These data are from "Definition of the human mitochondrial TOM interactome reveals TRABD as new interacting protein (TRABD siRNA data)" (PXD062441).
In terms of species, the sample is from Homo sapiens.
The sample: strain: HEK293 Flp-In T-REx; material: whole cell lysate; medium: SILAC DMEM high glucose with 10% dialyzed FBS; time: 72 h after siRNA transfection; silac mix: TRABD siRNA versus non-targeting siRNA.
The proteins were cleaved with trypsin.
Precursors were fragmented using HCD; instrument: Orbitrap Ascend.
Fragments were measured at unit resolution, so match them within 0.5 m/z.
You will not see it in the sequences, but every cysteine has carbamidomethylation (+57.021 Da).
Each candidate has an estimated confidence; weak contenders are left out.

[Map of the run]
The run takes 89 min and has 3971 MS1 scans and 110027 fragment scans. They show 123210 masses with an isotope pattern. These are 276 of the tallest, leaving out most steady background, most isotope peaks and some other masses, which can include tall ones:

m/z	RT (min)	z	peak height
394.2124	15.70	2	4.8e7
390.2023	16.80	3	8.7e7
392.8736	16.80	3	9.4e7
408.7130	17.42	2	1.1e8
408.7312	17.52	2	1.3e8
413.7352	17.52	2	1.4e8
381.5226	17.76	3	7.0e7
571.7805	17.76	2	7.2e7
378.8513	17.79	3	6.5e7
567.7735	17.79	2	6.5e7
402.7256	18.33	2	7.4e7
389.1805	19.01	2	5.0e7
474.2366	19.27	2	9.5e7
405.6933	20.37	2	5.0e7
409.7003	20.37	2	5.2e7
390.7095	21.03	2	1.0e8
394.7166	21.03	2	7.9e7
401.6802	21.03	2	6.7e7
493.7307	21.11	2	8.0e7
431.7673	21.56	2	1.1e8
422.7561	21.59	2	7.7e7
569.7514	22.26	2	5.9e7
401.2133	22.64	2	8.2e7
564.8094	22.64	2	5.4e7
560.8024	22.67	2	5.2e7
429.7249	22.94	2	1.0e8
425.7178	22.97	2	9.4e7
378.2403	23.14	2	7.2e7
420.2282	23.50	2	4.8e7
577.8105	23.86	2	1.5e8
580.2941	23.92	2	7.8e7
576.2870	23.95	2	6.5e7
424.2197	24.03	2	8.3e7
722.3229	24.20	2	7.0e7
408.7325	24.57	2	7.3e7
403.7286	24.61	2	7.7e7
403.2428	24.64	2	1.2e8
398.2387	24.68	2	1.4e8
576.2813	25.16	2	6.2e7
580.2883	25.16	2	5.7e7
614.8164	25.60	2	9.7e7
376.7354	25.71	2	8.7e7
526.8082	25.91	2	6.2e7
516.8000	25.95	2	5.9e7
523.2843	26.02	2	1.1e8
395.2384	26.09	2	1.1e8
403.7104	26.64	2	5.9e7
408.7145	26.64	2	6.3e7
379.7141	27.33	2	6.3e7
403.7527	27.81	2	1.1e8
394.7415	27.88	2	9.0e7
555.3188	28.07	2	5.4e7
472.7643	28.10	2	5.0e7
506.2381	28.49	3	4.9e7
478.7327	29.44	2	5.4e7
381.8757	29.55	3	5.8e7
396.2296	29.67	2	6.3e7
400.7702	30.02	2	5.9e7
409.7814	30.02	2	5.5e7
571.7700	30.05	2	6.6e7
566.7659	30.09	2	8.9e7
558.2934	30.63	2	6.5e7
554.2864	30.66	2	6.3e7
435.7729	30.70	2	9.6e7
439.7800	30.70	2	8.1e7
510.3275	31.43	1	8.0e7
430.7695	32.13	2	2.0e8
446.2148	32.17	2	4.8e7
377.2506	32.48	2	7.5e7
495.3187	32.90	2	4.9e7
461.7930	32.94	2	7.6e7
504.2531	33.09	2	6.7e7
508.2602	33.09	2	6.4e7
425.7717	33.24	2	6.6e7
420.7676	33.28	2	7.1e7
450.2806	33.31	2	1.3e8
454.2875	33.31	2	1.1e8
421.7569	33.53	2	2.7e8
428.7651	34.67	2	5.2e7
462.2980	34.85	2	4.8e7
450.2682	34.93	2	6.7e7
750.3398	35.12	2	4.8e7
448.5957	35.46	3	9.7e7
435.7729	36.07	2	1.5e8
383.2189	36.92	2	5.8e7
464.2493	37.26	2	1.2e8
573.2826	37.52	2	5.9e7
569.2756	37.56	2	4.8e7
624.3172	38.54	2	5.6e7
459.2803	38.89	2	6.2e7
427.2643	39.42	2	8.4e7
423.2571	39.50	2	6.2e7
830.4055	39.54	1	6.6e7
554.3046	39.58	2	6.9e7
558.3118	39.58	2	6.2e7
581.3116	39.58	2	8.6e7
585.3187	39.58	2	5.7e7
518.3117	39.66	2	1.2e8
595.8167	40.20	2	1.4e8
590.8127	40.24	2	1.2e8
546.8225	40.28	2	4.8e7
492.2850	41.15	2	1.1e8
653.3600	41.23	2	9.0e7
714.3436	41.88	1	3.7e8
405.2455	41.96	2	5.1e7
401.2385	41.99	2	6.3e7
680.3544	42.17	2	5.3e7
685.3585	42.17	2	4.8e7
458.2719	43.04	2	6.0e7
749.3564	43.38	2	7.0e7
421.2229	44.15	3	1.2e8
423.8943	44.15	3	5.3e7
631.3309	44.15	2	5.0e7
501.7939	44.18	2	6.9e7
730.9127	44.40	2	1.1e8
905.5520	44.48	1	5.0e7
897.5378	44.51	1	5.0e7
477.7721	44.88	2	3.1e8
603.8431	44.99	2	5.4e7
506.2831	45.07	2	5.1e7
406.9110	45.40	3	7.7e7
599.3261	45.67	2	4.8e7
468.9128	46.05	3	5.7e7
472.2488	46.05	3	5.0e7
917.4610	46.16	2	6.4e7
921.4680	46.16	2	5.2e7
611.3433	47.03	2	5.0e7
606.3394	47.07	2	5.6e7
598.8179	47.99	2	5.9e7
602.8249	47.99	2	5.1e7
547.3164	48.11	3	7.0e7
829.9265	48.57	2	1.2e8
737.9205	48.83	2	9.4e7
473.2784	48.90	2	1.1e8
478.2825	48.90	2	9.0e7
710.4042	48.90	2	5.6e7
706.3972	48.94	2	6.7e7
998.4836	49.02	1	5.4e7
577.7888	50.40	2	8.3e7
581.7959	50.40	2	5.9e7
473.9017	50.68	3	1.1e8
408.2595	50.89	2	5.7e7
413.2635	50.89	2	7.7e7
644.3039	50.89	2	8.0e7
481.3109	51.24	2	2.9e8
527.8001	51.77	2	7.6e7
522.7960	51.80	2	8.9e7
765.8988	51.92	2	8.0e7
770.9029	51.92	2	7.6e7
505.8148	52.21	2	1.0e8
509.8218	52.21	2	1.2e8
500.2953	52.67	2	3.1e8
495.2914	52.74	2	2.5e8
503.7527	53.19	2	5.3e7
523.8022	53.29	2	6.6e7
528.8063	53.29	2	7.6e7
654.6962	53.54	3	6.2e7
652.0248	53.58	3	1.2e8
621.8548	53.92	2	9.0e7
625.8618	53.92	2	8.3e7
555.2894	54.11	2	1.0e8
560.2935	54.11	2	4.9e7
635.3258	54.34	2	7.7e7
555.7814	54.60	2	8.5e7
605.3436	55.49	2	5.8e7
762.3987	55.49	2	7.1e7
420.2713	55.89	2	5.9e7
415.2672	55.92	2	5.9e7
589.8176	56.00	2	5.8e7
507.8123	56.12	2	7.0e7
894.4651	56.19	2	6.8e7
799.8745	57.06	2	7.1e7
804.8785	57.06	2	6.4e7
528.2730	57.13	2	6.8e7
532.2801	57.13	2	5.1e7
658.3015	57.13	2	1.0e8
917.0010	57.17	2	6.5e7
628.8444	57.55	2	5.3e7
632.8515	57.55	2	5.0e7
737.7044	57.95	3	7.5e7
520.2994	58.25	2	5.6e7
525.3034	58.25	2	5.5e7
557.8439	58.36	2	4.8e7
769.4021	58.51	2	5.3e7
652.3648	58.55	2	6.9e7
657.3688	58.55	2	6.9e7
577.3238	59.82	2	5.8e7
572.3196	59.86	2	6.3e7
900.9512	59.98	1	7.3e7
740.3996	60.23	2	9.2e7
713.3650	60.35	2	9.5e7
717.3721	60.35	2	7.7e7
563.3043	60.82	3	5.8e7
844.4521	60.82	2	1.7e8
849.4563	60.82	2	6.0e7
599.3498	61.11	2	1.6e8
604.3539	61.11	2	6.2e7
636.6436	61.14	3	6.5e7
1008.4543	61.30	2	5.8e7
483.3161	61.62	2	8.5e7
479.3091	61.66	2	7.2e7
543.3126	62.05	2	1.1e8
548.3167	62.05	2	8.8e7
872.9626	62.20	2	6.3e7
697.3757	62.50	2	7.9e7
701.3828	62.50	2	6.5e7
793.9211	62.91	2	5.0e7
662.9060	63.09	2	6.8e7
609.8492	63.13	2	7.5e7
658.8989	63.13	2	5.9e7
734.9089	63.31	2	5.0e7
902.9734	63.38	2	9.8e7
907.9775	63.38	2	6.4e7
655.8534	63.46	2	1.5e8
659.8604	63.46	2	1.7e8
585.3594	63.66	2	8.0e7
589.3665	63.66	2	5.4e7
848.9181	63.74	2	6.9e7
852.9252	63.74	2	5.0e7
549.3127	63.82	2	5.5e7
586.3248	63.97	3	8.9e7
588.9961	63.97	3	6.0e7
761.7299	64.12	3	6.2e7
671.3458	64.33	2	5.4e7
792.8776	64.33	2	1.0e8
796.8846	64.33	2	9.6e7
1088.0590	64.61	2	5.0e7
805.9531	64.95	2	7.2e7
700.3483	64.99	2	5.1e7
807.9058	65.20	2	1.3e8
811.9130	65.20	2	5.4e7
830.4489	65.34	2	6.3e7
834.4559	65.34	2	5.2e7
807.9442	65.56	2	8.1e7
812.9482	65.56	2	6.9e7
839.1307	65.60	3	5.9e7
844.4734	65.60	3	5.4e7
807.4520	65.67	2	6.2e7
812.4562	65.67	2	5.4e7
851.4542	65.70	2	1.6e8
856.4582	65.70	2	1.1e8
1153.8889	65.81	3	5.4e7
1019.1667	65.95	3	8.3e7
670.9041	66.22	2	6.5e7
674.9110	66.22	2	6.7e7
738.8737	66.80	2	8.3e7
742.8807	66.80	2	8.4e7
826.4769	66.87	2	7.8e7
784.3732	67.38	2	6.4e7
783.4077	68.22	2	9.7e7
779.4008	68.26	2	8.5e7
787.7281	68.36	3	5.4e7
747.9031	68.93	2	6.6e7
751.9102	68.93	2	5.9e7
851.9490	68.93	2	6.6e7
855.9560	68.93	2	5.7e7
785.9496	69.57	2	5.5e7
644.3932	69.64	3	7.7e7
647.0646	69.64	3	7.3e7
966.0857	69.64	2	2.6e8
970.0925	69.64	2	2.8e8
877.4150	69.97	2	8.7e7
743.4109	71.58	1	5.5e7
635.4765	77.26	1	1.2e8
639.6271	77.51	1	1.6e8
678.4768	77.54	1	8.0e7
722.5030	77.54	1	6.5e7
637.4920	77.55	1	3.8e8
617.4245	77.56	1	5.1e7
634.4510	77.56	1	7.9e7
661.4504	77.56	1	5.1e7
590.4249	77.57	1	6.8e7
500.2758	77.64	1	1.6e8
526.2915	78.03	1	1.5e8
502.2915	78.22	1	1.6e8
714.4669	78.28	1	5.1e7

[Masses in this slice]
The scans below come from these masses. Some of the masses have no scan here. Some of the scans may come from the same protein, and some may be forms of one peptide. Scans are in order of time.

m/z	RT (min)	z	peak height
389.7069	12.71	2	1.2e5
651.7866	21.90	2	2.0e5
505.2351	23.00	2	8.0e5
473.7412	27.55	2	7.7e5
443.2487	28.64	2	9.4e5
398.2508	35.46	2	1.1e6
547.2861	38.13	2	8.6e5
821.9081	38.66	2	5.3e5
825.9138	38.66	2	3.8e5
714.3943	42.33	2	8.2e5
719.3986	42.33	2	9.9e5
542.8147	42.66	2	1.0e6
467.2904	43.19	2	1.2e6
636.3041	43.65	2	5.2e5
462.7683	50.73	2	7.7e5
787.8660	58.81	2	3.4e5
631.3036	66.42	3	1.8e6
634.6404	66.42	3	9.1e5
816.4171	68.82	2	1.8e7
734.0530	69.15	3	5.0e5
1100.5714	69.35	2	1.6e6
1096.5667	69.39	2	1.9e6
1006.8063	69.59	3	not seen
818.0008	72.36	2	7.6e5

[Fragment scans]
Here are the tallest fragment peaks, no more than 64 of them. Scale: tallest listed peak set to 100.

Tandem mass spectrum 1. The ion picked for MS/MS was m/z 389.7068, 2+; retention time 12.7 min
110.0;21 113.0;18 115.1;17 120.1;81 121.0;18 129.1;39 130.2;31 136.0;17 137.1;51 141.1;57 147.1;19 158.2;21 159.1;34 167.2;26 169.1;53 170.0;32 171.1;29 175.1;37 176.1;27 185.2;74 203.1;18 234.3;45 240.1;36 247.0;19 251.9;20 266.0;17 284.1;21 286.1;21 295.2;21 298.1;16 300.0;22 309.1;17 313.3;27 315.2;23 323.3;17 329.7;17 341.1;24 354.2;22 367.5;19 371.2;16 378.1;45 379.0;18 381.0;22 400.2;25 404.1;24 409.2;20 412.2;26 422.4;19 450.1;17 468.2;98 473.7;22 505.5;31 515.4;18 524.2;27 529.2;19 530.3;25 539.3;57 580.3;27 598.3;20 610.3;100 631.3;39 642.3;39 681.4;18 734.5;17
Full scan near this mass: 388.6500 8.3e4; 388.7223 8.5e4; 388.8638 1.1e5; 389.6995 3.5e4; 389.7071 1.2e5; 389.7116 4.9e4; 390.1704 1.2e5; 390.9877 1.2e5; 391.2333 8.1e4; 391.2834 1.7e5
Rank 1: APAAPADR[Label:13C(6)15N(4)] (secure, 99%)
Explained peaks: 141.1 (a_2) | 167.2 (y_1-18) | 169.1 (b_2) | 185.2 (y_1) | 240.1 (b_3) | 354.2 (y_3-17 or y_7^2) | 371.2 (y_3) | 468.2 (y_4) | 539.3 (y_5) | 610.3 (y_6)

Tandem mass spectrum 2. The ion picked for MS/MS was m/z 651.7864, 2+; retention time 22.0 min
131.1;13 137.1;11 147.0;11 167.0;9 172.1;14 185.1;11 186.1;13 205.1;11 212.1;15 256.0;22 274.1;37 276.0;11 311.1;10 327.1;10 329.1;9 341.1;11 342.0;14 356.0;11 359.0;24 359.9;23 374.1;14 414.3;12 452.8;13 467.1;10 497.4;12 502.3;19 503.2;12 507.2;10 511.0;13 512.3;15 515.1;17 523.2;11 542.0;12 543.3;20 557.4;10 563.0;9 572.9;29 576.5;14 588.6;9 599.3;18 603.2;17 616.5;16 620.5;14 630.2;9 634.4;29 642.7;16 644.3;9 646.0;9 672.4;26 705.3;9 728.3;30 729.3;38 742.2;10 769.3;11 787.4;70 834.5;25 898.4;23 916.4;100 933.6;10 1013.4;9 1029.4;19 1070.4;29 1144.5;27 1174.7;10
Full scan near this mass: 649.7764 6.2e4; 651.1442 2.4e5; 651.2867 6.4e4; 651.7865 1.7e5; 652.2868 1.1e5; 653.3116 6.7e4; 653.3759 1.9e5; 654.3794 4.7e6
Rank 1: ASDLEDEESAAR[Label:13C(6)15N(4)] (secure, 99%)
Explained peaks: 131.1 (a_2) | 185.1 (y_1) | 274.1 (b_3) | 327.1 (y_3) | 414.3 (y_4) | 543.3 (y_5) | 572.9 (y_10^2) | 616.5 (y_11^2) | 642.7 (precursor-18^2) | 672.4 (y_6) | 742.2 (b_7-18) | 769.3 (y_7-18) | 787.4 (y_7) | 898.4 (y_8-18) | 916.4 (y_8) | 1029.4 (y_9 or b_10-18) | 1144.5 (y_10)

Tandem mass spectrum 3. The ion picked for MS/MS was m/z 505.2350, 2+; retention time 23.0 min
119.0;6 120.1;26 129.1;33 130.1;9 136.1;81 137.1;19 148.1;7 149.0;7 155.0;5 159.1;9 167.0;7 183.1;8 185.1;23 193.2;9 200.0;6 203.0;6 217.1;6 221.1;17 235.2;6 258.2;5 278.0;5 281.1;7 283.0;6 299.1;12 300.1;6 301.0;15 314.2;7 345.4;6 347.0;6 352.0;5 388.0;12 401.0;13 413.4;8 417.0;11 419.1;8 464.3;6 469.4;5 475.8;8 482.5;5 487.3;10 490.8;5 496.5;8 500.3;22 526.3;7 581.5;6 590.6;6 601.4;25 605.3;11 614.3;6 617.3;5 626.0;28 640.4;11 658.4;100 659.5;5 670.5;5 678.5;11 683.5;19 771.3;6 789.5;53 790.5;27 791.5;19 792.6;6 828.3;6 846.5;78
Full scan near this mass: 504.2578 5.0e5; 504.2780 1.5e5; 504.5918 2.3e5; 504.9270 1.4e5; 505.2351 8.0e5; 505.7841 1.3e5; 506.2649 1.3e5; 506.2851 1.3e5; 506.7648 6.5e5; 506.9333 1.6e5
Rank 1: YGMGTSVER[Label:13C(6)15N(4)] (secure, 99%)
Explained peaks: 185.1 (y_1) | 193.2 (a_2) | 203.0 (b_2-18) | 221.1 (b_2) | 314.2 (y_2) | 413.4 (y_3) | 496.5 (precursor-18^2) | 500.3 (y_4) | 601.4 (y_5) | 640.4 (y_6-18) | 658.4 (y_6) | 659.5 (y_6 isotope) | 771.3 (y_7-18) | 789.5 (y_7) | 790.5 (y_7 isotope) | 846.5 (y_8)

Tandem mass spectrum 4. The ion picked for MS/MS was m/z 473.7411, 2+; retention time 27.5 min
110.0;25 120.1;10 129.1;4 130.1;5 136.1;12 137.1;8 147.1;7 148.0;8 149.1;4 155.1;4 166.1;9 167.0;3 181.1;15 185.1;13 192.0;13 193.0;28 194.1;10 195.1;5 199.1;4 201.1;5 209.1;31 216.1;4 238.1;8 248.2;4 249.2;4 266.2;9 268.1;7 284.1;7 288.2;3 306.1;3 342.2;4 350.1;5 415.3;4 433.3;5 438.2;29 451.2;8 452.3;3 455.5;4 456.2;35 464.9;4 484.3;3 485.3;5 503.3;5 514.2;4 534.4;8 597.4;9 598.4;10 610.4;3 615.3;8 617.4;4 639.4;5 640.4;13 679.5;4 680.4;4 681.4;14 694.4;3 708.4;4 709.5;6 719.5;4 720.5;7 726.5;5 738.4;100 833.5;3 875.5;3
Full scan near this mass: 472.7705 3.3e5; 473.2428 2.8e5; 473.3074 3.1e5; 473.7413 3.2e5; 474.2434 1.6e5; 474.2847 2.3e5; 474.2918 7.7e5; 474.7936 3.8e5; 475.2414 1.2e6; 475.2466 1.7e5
Rank 1: AHGFTFTR[Label:13C(6)15N(4)] (secure, 99%)
Explained peaks: 110.0 (H immonium) | 120.1 (F immonium) | 181.1 (a_2) | 185.1 (y_1) | 209.1 (b_2) | 238.1 (a_3) | 248.2 (b_3-18) | 266.2 (b_3) | 415.3 (y_3-18) | 433.3 (y_3) | 438.2 (y_7^2) | 514.2 (b_5) | 534.4 (y_4) | 681.4 (y_5) | 720.5 (y_6-18) | 738.4 (y_6) | 875.5 (y_7)

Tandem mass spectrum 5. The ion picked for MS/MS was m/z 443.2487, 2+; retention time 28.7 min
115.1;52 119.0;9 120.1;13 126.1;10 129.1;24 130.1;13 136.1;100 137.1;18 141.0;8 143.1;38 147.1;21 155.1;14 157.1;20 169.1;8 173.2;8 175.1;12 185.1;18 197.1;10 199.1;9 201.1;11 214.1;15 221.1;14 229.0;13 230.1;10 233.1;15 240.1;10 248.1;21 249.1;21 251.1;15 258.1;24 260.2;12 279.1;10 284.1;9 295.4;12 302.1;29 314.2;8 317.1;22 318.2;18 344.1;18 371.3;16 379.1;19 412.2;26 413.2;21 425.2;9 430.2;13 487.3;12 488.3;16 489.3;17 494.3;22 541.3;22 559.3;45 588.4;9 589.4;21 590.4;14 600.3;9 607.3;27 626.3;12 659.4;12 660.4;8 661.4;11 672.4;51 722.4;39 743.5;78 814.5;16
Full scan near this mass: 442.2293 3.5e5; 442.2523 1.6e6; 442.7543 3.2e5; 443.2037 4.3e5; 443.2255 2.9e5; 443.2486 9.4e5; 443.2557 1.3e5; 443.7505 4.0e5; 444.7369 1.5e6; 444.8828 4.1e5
Rank 1: AAALEQFK[Label:13C(6)15N(2)] (secure, 99%)
Explained peaks: 115.1 (a_2) | 120.1 (F immonium) | 143.1 (b_2) | 155.1 (y_1) | 214.1 (b_3) | 302.1 (y_2) | 412.2 (y_3-18) | 430.2 (y_3) | 541.3 (y_4-18) | 559.3 (y_4) | 672.4 (y_5) | 743.5 (y_6) | 814.5 (y_7)

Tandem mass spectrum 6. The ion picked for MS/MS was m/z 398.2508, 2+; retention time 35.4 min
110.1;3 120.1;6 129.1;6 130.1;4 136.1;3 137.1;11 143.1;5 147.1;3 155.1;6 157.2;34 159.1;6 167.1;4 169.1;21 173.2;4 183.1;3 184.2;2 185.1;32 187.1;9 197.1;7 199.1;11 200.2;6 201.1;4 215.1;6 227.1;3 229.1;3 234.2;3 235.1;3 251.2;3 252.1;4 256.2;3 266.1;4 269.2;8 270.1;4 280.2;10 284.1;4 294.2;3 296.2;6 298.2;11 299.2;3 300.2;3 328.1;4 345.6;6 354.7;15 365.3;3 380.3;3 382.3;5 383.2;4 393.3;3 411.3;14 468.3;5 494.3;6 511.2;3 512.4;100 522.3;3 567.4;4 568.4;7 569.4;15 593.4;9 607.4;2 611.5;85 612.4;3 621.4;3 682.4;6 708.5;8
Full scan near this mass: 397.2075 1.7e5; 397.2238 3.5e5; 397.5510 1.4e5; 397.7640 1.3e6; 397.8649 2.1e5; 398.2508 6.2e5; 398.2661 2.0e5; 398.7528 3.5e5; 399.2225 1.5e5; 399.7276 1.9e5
Rank 1: IAVEVVR[Label:13C(6)15N(4)] (secure, 99%)
Explained peaks: 157.2 (a_2) | 185.1 (y_1 or b_2) | 256.2 (a_3) | 365.3 (y_3-18) | 512.4 (y_4) | 593.4 (b_6-18 or y_5-18) | 611.5 (y_5) | 612.4 (y_5 isotope) | 682.4 (y_6)

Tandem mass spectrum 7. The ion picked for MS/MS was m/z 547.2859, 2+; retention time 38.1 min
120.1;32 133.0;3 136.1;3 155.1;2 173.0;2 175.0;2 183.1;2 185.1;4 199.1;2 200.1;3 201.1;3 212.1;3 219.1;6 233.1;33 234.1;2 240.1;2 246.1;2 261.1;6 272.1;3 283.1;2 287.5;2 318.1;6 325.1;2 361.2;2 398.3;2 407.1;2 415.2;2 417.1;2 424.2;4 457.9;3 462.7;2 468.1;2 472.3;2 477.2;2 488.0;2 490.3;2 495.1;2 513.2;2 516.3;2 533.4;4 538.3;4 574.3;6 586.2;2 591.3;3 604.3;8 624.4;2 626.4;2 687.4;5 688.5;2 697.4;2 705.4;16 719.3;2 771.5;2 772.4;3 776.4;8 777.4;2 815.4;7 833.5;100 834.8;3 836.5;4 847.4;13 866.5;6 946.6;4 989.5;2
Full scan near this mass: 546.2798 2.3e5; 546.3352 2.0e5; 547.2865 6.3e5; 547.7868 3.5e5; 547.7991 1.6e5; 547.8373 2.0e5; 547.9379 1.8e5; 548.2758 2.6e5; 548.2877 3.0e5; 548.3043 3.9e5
Rank 1: FIGATANFSR[Label:13C(6)15N(4)] (secure, 99%)
Explained peaks: 185.1 (y_1) | 233.1 (a_2) | 261.1 (b_2) | 272.1 (y_2) | 318.1 (b_3) | 490.3 (b_5) | 516.3 (y_4-17) | 538.3 (precursor-18^2) | 586.2 (y_5-18) | 604.3 (y_5) | 687.4 (y_6-18) | 688.5 (y_6-18 isotope) | 705.4 (y_6) | 776.4 (y_7) | 777.4 (y_7 isotope) | 815.4 (y_8-18) | 833.5 (y_8) | 946.6 (y_9)

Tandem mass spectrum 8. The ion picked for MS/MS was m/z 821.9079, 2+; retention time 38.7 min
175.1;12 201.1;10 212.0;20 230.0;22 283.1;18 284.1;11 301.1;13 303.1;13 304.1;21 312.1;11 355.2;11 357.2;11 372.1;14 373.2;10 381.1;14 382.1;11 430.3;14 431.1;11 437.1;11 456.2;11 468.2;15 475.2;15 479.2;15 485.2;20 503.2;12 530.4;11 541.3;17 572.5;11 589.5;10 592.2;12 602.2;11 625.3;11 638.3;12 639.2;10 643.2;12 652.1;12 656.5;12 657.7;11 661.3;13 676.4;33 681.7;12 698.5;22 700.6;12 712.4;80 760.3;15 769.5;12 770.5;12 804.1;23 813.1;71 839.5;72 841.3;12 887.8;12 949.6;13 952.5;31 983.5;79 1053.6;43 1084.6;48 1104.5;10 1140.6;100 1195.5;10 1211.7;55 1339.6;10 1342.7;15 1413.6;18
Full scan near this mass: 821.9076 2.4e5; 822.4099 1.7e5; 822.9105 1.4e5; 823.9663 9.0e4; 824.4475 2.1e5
Rank 1: MATQASTLYSNNITK (secure, 99%)
Explained peaks: 175.1 (a_2) | 304.1 (b_3) | 475.2 (y_4 or a_5) | 485.2 (b_5-18) | 503.2 (b_5) | 589.5 (y_5) | 676.4 (y_6) | 813.1 (precursor-18^2) | 839.5 (y_7) | 949.6 (b_9-18) | 952.5 (y_8) | 1053.6 (y_9) | 1140.6 (y_10) | 1211.7 (y_11) | 1339.6 (y_12)

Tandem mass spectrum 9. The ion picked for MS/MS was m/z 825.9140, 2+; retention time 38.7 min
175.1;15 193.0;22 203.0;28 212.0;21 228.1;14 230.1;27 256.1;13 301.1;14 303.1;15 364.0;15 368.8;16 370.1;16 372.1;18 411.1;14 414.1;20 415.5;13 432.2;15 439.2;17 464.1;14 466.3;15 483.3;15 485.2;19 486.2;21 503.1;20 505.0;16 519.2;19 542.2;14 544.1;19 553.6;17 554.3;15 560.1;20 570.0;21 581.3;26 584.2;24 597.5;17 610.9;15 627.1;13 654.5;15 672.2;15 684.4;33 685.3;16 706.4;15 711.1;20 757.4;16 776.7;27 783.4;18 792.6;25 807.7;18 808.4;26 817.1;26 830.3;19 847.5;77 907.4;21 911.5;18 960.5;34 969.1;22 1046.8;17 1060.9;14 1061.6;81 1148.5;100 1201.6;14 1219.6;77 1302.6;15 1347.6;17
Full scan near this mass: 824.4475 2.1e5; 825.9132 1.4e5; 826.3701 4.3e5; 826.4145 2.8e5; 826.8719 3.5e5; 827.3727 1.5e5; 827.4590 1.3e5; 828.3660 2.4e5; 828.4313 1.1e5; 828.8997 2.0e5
Relative to scan 8, the neutral mass is about 8.01 Da heavier. Recurring here: scan 8's b_5. Moved by the same mass: scan 8's y_6 to 684.4, y_7 to 847.5, y_8 to 960.5, y_9 to 1061.6, y_10 to 1148.5.
Rank 1: MATQASTLYSNNITK[Label:13C(6)15N(2)] (secure, 99%)
Explained peaks: 175.1 (a_2) | 203.0 (b_2) | 256.1 (y_2) | 414.1 (b_4-18) | 432.2 (b_4) | 466.3 (y_4-17) | 483.3 (y_4) | 485.2 (b_5-18) | 486.2 (b_5-17) | 503.1 (b_5) | 684.4 (y_6) | 685.3 (y_6 isotope) | 817.1 (precursor-18^2) | 847.5 (y_7) | 960.5 (y_8) | 1061.6 (y_9) | 1148.5 (y_10) | 1201.6 (y_11-18) | 1219.6 (y_11) | 1347.6 (y_12)

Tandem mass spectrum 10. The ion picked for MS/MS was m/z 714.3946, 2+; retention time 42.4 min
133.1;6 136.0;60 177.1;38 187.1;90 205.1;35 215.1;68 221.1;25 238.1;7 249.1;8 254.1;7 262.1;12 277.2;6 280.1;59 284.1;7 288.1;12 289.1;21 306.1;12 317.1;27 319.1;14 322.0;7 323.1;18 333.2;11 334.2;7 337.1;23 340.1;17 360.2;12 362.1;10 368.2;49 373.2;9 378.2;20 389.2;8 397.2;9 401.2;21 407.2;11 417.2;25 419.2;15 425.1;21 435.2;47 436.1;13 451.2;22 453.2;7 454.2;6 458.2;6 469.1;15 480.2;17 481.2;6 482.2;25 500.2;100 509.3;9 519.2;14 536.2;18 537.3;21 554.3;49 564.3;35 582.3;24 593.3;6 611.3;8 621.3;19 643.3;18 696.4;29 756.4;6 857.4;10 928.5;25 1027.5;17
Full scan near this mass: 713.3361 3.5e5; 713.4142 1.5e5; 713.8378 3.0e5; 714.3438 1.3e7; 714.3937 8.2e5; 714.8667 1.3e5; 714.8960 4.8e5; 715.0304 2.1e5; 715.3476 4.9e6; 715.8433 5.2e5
Rank 1: VTTVVATLGQGPER (secure, 99%)
Explained peaks: 284.1 (b_3-18) | 373.2 (a_4) | 401.2 (y_3 or b_4) | 458.2 (y_4) | 482.2 (b_5-18) | 500.2 (b_5) | 564.3 (y_11^2) | 643.3 (y_6) | 756.4 (y_7) | 857.4 (y_8) | 928.5 (y_9) | 1027.5 (y_10 or b_11)

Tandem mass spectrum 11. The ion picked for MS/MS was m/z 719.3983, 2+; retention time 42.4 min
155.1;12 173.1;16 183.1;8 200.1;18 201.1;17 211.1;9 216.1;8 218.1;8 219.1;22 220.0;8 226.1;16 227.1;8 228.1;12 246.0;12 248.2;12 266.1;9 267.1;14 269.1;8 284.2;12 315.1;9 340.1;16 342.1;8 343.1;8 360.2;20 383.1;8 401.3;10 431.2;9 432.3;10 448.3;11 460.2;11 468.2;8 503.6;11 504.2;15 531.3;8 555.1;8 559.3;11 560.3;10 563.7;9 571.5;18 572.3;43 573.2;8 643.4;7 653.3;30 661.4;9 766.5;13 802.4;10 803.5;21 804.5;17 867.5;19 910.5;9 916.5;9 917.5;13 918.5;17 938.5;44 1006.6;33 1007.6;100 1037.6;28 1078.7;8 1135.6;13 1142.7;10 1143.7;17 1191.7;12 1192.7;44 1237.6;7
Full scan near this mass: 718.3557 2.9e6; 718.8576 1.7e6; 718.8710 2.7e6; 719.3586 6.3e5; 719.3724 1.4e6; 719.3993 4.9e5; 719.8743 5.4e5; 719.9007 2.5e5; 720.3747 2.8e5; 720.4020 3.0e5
Compared with scan 10, the neutral mass is about 10.01 Da heavier. Moved by the same mass: scan 10's y_4 to 468.2, y_6 to 653.3, y_7 to 766.5, y_8 to 867.5, y_9 to 938.5.
Rank 1: VTTVVATLGQGPER[Label:13C(6)15N(4)] (secure, 99%)
Explained peaks: 173.1 (a_2) | 183.1 (b_2-18) | 284.2 (b_3-18) | 383.1 (b_4-18) | 401.3 (b_4) | 468.2 (y_4) | 653.3 (y_6) | 766.5 (y_7) | 867.5 (y_8) | 938.5 (y_9) | 1037.6 (y_10) | 1237.6 (y_12)

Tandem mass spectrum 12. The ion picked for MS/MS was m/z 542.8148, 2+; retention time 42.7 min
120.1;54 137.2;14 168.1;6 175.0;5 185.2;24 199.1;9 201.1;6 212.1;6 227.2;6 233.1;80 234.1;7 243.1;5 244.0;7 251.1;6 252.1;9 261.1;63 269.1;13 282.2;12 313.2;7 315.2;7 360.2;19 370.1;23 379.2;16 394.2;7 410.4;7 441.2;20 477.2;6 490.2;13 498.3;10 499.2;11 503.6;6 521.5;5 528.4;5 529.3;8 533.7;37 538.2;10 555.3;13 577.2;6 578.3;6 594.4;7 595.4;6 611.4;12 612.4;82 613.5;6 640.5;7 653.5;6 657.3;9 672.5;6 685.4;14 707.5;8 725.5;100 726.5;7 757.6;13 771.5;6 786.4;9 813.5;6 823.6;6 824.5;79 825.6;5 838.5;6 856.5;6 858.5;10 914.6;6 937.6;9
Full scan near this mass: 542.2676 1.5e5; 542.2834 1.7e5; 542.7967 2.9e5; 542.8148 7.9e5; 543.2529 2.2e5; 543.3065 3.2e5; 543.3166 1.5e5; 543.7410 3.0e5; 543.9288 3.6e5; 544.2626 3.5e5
Rank 1: FLVIGNAGTGK[Label:13C(6)15N(2)] (secure, 99%)
Explained peaks: 137.2 (y_1-18) | 212.1 (y_2) | 233.1 (a_2) | 243.1 (b_2-18) | 261.1 (b_2) | 313.2 (y_3) | 360.2 (b_3) | 370.1 (y_4) | 441.2 (y_5) | 533.7 (precursor-18^2) | 538.2 (y_6-17) | 555.3 (y_6) | 594.4 (y_7-18) | 612.4 (y_7) | 613.5 (y_7 isotope) | 725.5 (y_8) | 726.5 (y_8 isotope) | 824.5 (y_9) | 825.6 (y_9 isotope) | 856.5 (b_9-17) | 937.6 (y_10)

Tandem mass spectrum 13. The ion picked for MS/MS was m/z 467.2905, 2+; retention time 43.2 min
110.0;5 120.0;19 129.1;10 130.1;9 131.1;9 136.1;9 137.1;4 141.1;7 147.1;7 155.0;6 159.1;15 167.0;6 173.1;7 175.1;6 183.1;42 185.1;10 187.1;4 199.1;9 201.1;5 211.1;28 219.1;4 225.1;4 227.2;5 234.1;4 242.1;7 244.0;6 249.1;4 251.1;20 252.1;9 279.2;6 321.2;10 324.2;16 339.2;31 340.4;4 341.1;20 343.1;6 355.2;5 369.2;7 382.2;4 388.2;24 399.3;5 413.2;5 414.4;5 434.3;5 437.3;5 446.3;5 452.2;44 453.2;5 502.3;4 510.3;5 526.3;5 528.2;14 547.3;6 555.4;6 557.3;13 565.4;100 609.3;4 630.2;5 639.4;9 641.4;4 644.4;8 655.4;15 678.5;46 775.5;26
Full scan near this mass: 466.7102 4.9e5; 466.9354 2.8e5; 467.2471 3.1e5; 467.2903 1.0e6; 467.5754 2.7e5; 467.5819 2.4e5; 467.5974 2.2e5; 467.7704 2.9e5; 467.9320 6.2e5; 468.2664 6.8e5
Rank 1: SAPLLLPGR[Label:13C(6)15N(4)] (secure, 99%)
Explained peaks: 131.1 (a_2) | 141.1 (b_2-18) | 159.1 (b_2) | 185.1 (y_1) | 225.1 (y_2-17) | 242.1 (y_2) | 321.2 (y_3-18) | 339.2 (y_3) | 369.2 (b_4) | 388.2 (y_7^2) | 452.2 (y_4) | 453.2 (y_4 isotope) | 547.3 (y_5-18) | 565.4 (y_5) | 678.5 (y_6) | 775.5 (y_7)

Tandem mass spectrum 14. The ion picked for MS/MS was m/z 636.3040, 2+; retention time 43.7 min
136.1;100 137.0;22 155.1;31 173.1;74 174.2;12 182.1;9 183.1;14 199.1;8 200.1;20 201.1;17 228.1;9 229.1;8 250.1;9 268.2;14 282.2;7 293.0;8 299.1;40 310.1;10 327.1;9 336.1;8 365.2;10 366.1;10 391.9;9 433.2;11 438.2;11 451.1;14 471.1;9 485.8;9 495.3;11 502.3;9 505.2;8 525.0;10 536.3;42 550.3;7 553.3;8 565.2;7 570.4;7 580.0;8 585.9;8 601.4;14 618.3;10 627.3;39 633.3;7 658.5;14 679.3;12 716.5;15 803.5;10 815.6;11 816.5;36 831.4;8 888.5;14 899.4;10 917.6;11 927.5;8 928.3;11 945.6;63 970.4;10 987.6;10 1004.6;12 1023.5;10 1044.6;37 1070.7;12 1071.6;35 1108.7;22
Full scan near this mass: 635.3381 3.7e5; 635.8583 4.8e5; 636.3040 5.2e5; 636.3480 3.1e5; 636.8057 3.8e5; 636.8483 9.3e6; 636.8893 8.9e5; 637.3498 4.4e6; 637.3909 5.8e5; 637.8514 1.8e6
Rank 1: YYNDYGDIIK[Label:13C(6)15N(2)] (secure, 99%)
Explained peaks: 155.1 (y_1) | 268.2 (y_2) | 299.1 (a_2) | 327.1 (b_2) | 553.3 (y_5) | 627.3 (precursor-18^2) | 716.5 (y_6) | 831.4 (y_7) | 927.5 (y_8-18) | 945.6 (y_8) | 987.6 (b_8-17) | 1004.6 (b_8) | 1108.7 (y_9)

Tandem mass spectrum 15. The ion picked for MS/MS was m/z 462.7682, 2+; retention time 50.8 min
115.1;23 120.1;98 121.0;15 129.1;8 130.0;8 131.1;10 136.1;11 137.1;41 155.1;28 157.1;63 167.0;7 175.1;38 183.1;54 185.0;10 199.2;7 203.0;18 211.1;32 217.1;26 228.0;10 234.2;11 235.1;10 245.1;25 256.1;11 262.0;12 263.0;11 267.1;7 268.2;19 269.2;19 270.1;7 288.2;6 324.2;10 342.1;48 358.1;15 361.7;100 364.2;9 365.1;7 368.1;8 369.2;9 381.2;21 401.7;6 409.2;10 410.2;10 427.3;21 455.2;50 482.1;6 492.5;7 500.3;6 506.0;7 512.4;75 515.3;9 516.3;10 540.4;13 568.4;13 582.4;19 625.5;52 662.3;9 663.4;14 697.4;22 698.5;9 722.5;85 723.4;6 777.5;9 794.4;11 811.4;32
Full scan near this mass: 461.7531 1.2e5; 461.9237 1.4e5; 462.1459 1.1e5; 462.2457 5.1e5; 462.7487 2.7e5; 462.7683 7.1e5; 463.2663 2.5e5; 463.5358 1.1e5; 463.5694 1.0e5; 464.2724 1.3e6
Rank 1: SDPIMLLK[Label:13C(6)15N(2)] (secure, 99%)
Explained peaks: 137.1 (y_1-18) | 155.1 (y_1) | 175.1 (a_2) | 185.0 (b_2-18) | 203.0 (b_2) | 268.2 (y_2) | 361.7 (y_6^2) | 381.2 (y_3) | 512.4 (y_4) | 516.3 (a_5) | 625.5 (y_5) | 722.5 (y_6) | 723.4 (y_6 isotope)

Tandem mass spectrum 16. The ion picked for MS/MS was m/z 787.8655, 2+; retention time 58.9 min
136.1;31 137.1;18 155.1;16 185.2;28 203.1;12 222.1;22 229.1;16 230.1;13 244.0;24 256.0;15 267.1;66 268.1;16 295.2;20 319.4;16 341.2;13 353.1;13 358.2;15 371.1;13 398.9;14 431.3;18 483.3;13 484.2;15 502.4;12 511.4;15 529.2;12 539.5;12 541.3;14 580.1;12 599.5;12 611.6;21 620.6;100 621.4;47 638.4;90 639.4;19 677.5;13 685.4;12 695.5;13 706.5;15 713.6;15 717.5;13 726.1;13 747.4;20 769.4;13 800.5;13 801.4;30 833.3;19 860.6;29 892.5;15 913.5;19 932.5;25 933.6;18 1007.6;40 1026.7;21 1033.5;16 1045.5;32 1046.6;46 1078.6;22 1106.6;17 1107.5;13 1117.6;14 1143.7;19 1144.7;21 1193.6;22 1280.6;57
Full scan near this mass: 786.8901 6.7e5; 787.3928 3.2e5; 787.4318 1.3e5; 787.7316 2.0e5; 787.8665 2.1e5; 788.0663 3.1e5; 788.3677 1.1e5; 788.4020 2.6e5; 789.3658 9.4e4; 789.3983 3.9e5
Rank 1: MYSDAFLNDSYLK[Label:13C(6)15N(2)] (secure, 99%)
Explained peaks: 136.1 (Y immonium) | 155.1 (y_1) | 267.1 (a_2) | 295.2 (b_2) | 431.3 (y_3) | 747.4 (y_6) | 860.6 (y_7) | 1007.6 (y_8) | 1078.6 (y_9) | 1193.6 (y_10) | 1280.6 (y_11)

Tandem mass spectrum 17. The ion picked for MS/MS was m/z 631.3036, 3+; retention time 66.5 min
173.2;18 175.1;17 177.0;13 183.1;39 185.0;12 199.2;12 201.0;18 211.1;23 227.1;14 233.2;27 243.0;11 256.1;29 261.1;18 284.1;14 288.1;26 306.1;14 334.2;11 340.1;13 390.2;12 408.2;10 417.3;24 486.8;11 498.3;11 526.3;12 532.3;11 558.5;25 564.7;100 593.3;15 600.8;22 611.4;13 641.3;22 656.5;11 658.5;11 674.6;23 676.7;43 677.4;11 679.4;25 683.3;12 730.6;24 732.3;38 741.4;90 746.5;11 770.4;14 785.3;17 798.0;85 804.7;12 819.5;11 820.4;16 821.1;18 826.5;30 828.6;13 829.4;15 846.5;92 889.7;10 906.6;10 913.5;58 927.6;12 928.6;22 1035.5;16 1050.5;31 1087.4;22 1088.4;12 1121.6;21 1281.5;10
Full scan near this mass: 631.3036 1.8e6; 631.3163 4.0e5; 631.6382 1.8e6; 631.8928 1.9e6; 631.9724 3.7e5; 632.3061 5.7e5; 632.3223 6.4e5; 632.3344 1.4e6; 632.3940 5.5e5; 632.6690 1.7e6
Rank 1: LSPLEACAHSFFDELR (secure, 99%)
Explained peaks: 173.2 (a_2) | 175.1 (y_1) | 183.1 (b_2-18) | 201.0 (b_2) | 288.1 (y_2) | 417.3 (y_3) | 532.3 (y_4) | 564.7 (y_14^3) | 593.3 (b_6-18) | 611.4 (b_6) | 641.3 (y_10^2) | 676.7 (y_11^2) | 679.4 (y_5) | 732.3 (y_12-18^2) | 741.4 (y_12^2) | 798.0 (y_13^2) | 826.5 (y_6) | 846.5 (y_14^2) | 913.5 (y_7) | 1050.5 (y_8) | 1121.6 (y_9) | 1281.5 (y_10)

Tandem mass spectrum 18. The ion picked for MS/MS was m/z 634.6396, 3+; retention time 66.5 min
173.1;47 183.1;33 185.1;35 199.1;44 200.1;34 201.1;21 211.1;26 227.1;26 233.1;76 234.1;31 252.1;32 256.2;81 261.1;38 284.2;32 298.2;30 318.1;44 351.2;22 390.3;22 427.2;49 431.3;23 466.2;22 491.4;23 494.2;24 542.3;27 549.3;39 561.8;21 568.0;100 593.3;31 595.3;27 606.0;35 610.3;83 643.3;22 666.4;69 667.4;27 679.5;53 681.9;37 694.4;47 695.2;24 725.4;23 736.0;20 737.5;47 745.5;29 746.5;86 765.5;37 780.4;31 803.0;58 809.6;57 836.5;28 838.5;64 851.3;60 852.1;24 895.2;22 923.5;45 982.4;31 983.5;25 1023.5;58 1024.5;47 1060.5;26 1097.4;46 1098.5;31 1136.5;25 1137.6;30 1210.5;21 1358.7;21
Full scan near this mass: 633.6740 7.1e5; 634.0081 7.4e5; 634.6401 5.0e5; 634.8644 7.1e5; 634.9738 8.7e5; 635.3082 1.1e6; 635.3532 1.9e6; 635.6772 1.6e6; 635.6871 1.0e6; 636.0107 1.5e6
Compared with scan 17, the neutral mass is about 10.01 Da heavier. Shifted by that mass: that scan's y_1 to 185.1, y_3 to 427.2, y_4 to 542.3, y_6 to 836.5, y_7 to 923.5.
Rank 1: LSPLEACAHSFFDELR[Label:13C(6)15N(4)] (secure, 99%)
Explained peaks: 173.1 (a_2) | 185.1 (y_1) | 298.2 (y_2 or b_3) | 427.2 (y_3) | 431.3 (y_10^3) | 542.3 (y_4) | 568.0 (y_14^3) | 681.9 (y_11^2) | 746.5 (y_12^2) | 803.0 (y_13^2 or b_14^2) | 836.5 (y_6) | 851.3 (y_14^2) | 895.2 (y_15^2) | 923.5 (y_7) | 1060.5 (y_8)

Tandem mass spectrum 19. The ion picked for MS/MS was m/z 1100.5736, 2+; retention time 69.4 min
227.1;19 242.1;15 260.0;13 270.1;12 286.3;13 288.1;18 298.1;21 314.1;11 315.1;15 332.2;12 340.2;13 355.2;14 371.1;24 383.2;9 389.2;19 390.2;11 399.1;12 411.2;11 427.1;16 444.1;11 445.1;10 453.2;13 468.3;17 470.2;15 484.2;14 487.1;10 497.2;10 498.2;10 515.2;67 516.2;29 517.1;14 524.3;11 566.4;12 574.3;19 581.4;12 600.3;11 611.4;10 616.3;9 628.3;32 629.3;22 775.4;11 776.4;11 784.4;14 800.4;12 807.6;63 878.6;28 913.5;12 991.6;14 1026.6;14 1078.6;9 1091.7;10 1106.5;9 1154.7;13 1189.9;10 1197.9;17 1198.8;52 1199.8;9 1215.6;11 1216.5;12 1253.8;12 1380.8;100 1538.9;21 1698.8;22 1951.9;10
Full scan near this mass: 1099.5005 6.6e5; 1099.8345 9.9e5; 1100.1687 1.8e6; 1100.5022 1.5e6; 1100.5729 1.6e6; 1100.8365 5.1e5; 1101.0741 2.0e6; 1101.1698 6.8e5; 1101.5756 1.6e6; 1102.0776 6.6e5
Rank 1: TWTLCGTPEYLAPEIILSK[Label:13C(6)15N(2)] (secure, 99%)
Explained peaks: 242.1 (y_2) | 260.0 (a_2) | 270.1 (b_2-18) | 288.1 (b_2) | 355.2 (y_3) | 371.1 (b_3-18) | 389.2 (b_3) | 468.3 (y_4) | 484.2 (b_4-18) | 581.4 (y_5) | 807.6 (y_7) | 878.6 (y_8) | 991.6 (y_9) | 1091.7 (precursor-18^2) | 1154.7 (y_10) | 1380.8 (y_12) | 1538.9 (y_14) | 1698.8 (y_15)

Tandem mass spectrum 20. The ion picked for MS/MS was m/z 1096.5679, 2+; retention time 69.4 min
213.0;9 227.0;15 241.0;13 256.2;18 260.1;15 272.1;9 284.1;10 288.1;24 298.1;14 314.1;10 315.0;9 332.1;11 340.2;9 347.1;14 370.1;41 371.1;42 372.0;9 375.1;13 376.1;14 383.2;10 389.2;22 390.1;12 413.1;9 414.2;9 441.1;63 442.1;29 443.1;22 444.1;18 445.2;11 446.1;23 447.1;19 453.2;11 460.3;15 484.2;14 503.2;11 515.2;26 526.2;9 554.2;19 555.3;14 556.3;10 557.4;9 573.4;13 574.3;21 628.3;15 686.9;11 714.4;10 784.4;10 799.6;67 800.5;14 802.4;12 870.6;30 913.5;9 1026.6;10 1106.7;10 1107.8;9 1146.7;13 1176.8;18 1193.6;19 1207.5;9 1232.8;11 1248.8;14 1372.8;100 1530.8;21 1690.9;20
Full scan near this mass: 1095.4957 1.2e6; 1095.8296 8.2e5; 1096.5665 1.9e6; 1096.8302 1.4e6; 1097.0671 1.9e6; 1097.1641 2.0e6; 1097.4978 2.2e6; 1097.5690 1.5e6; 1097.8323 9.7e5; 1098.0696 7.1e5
Relative to scan 19, this peptide measures about 8.01 Da lighter. The peaks in common include that scan's b_2 and b_3. Shifted by that mass: scan 19's y_3 to 347.1, y_4 to 460.3, y_5 to 573.4, y_7 to 799.6, y_8 to 870.6.
Rank 1: TWTLCGTPEYLAPEIILSK (secure, 99%)
Explained peaks: 260.1 (a_2) | 288.1 (b_2) | 347.1 (y_3) | 371.1 (b_3-18) | 372.0 (b_3-18 isotope) | 389.2 (b_3) | 460.3 (y_4) | 484.2 (b_4-18) | 573.4 (y_5) | 686.9 (y_12^2) | 799.6 (y_7) | 800.5 (y_7 isotope) | 802.4 (b_7-18) | 870.6 (y_8) | 1146.7 (y_10) | 1372.8 (y_12) | 1530.8 (y_14) | 1690.9 (y_15)

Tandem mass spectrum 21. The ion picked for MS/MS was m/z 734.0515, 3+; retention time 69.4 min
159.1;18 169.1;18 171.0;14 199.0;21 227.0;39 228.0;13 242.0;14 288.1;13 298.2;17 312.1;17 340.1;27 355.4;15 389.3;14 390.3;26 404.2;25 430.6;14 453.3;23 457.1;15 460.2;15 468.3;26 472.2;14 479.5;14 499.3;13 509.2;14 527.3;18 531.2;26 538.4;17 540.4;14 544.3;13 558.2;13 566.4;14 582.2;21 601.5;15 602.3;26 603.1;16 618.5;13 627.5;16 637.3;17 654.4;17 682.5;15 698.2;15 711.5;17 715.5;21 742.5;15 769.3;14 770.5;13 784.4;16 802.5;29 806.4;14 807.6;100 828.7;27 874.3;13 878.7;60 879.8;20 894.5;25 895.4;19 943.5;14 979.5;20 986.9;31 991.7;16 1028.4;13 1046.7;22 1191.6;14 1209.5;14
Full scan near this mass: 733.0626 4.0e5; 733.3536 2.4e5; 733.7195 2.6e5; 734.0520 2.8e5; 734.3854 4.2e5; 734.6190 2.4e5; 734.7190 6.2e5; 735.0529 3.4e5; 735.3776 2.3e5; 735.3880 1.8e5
The same neutral mass as scan 19, at another charge and at about the same time. Shared peaks include scan 19's b_2, b_3, y_3, y_4, y_7, y_8 and y_9.
Rank 1: TWTLCGTPEYLAPEIILSK[Label:13C(6)15N(2)] (secure, 99%)
Explained peaks: 159.1 (W immonium) | 288.1 (b_2) | 355.4 (y_3) | 389.3 (b_3) | 468.3 (y_4) | 802.5 (b_7-18) | 807.6 (y_7) | 878.7 (y_8) | 879.8 (y_8 isotope) | 991.7 (y_9) | 1046.7 (b_9) | 1209.5 (b_10)

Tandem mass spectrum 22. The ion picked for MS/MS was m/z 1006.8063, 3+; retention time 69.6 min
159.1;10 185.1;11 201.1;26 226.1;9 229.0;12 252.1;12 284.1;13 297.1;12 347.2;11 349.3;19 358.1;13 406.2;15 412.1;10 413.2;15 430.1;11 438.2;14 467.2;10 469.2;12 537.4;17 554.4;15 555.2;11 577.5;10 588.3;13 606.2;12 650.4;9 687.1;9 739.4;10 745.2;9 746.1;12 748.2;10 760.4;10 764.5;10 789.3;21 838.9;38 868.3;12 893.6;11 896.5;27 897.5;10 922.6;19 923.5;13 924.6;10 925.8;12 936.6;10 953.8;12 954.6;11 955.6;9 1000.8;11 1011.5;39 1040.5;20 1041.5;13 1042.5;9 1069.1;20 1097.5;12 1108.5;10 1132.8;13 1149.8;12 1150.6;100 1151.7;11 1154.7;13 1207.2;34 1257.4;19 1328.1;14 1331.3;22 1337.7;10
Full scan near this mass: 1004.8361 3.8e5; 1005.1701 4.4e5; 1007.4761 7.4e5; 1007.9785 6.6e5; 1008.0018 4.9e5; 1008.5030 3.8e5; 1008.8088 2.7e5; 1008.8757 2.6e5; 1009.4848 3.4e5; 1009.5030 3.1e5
Rank 1: DLEFTIYDDDDVSPFLEGLEER[Label:13C(6)15N(4)]PQR[Label:13C(6)15N(4)] (secure, 99%)
Explained peaks: 185.1 (y_1) | 201.1 (a_2) | 229.0 (b_2) | 358.1 (b_3) | 588.3 (b_5-18) | 606.2 (b_5) | 746.1 (y_12^2) | 838.9 (y_14^2 or y_21^3) | 896.5 (y_15^2) | 1011.5 (y_17^2) | 1069.1 (y_18^2) | 1150.6 (y_19^2) | 1207.2 (y_20^2) | 1331.3 (y_22^2)

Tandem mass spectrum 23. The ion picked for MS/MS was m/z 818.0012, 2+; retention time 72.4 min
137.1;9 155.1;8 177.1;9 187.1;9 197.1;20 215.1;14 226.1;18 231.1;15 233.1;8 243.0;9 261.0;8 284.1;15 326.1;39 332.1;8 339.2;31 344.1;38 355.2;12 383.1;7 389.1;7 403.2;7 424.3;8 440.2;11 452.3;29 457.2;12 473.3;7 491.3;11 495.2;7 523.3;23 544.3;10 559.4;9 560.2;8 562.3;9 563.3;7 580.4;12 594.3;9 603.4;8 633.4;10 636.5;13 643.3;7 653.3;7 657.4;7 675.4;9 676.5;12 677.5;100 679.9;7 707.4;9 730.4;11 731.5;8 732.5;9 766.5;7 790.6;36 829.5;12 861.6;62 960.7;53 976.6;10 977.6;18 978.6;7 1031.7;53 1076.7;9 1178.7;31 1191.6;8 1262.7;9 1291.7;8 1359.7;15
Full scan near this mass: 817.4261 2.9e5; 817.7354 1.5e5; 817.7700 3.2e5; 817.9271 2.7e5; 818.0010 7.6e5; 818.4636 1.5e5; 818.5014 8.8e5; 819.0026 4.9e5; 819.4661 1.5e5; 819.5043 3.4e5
Rank 1: ITELFAVALPQLLAK[Label:13C(6)15N(2)] (secure, 99%)
Explained peaks: 137.1 (y_1-18) | 155.1 (y_1) | 187.1 (a_2) | 197.1 (b_2-18) | 215.1 (b_2) | 226.1 (y_2) | 326.1 (b_3-18) | 339.2 (y_3) | 344.1 (b_3) | 440.2 (b_4-17) | 452.3 (y_4) | 457.2 (b_4) | 562.3 (y_5-18) | 580.4 (y_5) | 657.4 (b_6-18) | 675.4 (b_6) | 677.5 (y_6) | 790.6 (y_7) | 861.6 (y_8) | 960.7 (y_9) | 1031.7 (y_10) | 1178.7 (y_11) | 1291.7 (y_12)

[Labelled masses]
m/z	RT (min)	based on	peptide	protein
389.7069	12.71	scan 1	APAAPADR[Label:13C(6)15N(4)]	ZC3H18
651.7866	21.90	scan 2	ASDLEDEESAAR[Label:13C(6)15N(4)]	ZC3H18
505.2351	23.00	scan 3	YGMGTSVER[Label:13C(6)15N(4)]	PDHA1
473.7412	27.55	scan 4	AHGFTFTR[Label:13C(6)15N(4)]	PDHA1
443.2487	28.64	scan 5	AAALEQFK[Label:13C(6)15N(2)]	NNT
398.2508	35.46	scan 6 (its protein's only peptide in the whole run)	IAVEVVR[Label:13C(6)15N(4)]	NUBPL (rests on one peptide)
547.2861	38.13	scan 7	FIGATANFSR[Label:13C(6)15N(4)]	RNASEH2C
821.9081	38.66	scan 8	MATQASTLYSNNITK	NNT
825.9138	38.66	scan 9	MATQASTLYSNNITK[Label:13C(6)15N(2)]	NNT
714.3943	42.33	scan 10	VTTVVATLGQGPER	GSK3A
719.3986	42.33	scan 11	VTTVVATLGQGPER[Label:13C(6)15N(4)]	GSK3A
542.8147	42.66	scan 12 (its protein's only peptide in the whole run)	FLVIGNAGTGK[Label:13C(6)15N(2)]	RAB4A (rests on one peptide)
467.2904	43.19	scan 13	SAPLLLPGR[Label:13C(6)15N(4)]	NNT
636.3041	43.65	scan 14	YYNDYGDIIK[Label:13C(6)15N(2)]	STAG2 (or a close relative)
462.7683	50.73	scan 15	SDPIMLLK[Label:13C(6)15N(2)]	PDHA1
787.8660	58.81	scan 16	MYSDAFLNDSYLK[Label:13C(6)15N(2)]	STAG2 (or a close relative)
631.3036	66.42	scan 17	LSPLEACAHSFFDELR	GSK3A
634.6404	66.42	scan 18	LSPLEACAHSFFDELR[Label:13C(6)15N(4)]	GSK3A
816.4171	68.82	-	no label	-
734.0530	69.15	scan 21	TWTLCGTPEYLAPEIILSK[Label:13C(6)15N(2)]	PRKACA (or a close relative)
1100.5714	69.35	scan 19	TWTLCGTPEYLAPEIILSK[Label:13C(6)15N(2)]	PRKACA (or a close relative)
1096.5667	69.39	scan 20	TWTLCGTPEYLAPEIILSK	PRKACA (or a close relative)
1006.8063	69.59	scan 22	DLEFTIYDDDDVSPFLEGLEER[Label:13C(6)15N(4)]PQR[Label:13C(6)15N(4)]	PSMA1
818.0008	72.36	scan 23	ITELFAVALPQLLAK[Label:13C(6)15N(2)]	STAG2

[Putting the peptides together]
- Scans 1 and 2: 2 peptides of Zinc finger CCCH domain-containing protein 18 (ZC3H18, Q86VM9). These scans cover residues 45-56 and 881-888 of its 953 residues.
- Scans 3, 4 and 15: 3 peptides of Pyruvate dehydrogenase E1 component subunit alpha, somatic form, mitochondrial (PDHA1, P08559). These scans cover residues 120-127, 227-235 and 314-321 of its 390 residues.
- Scans 5, 8, 9 and 13: 3 peptides of NAD(P) transhydrogenase, mitochondrial (NNT, Q13423). These scans cover residues 260-267, 380-394 and 769-777 of its 1086 residues.
- Scans 10, 11, 17 and 18: 2 peptides of Glycogen synthase kinase-3 alpha (GSK3A, P49840). These scans cover residues 100-113 and 392-407 of its 483 residues.
- Scans 14, 16 and 23: 3 peptides of Cohesin subunit SA-2 (STAG2, Q8N3U4). These scans cover residues 318-330, 563-577 and 892-901 of its 1231 residues. 2 of the peptides could also come from a close relative.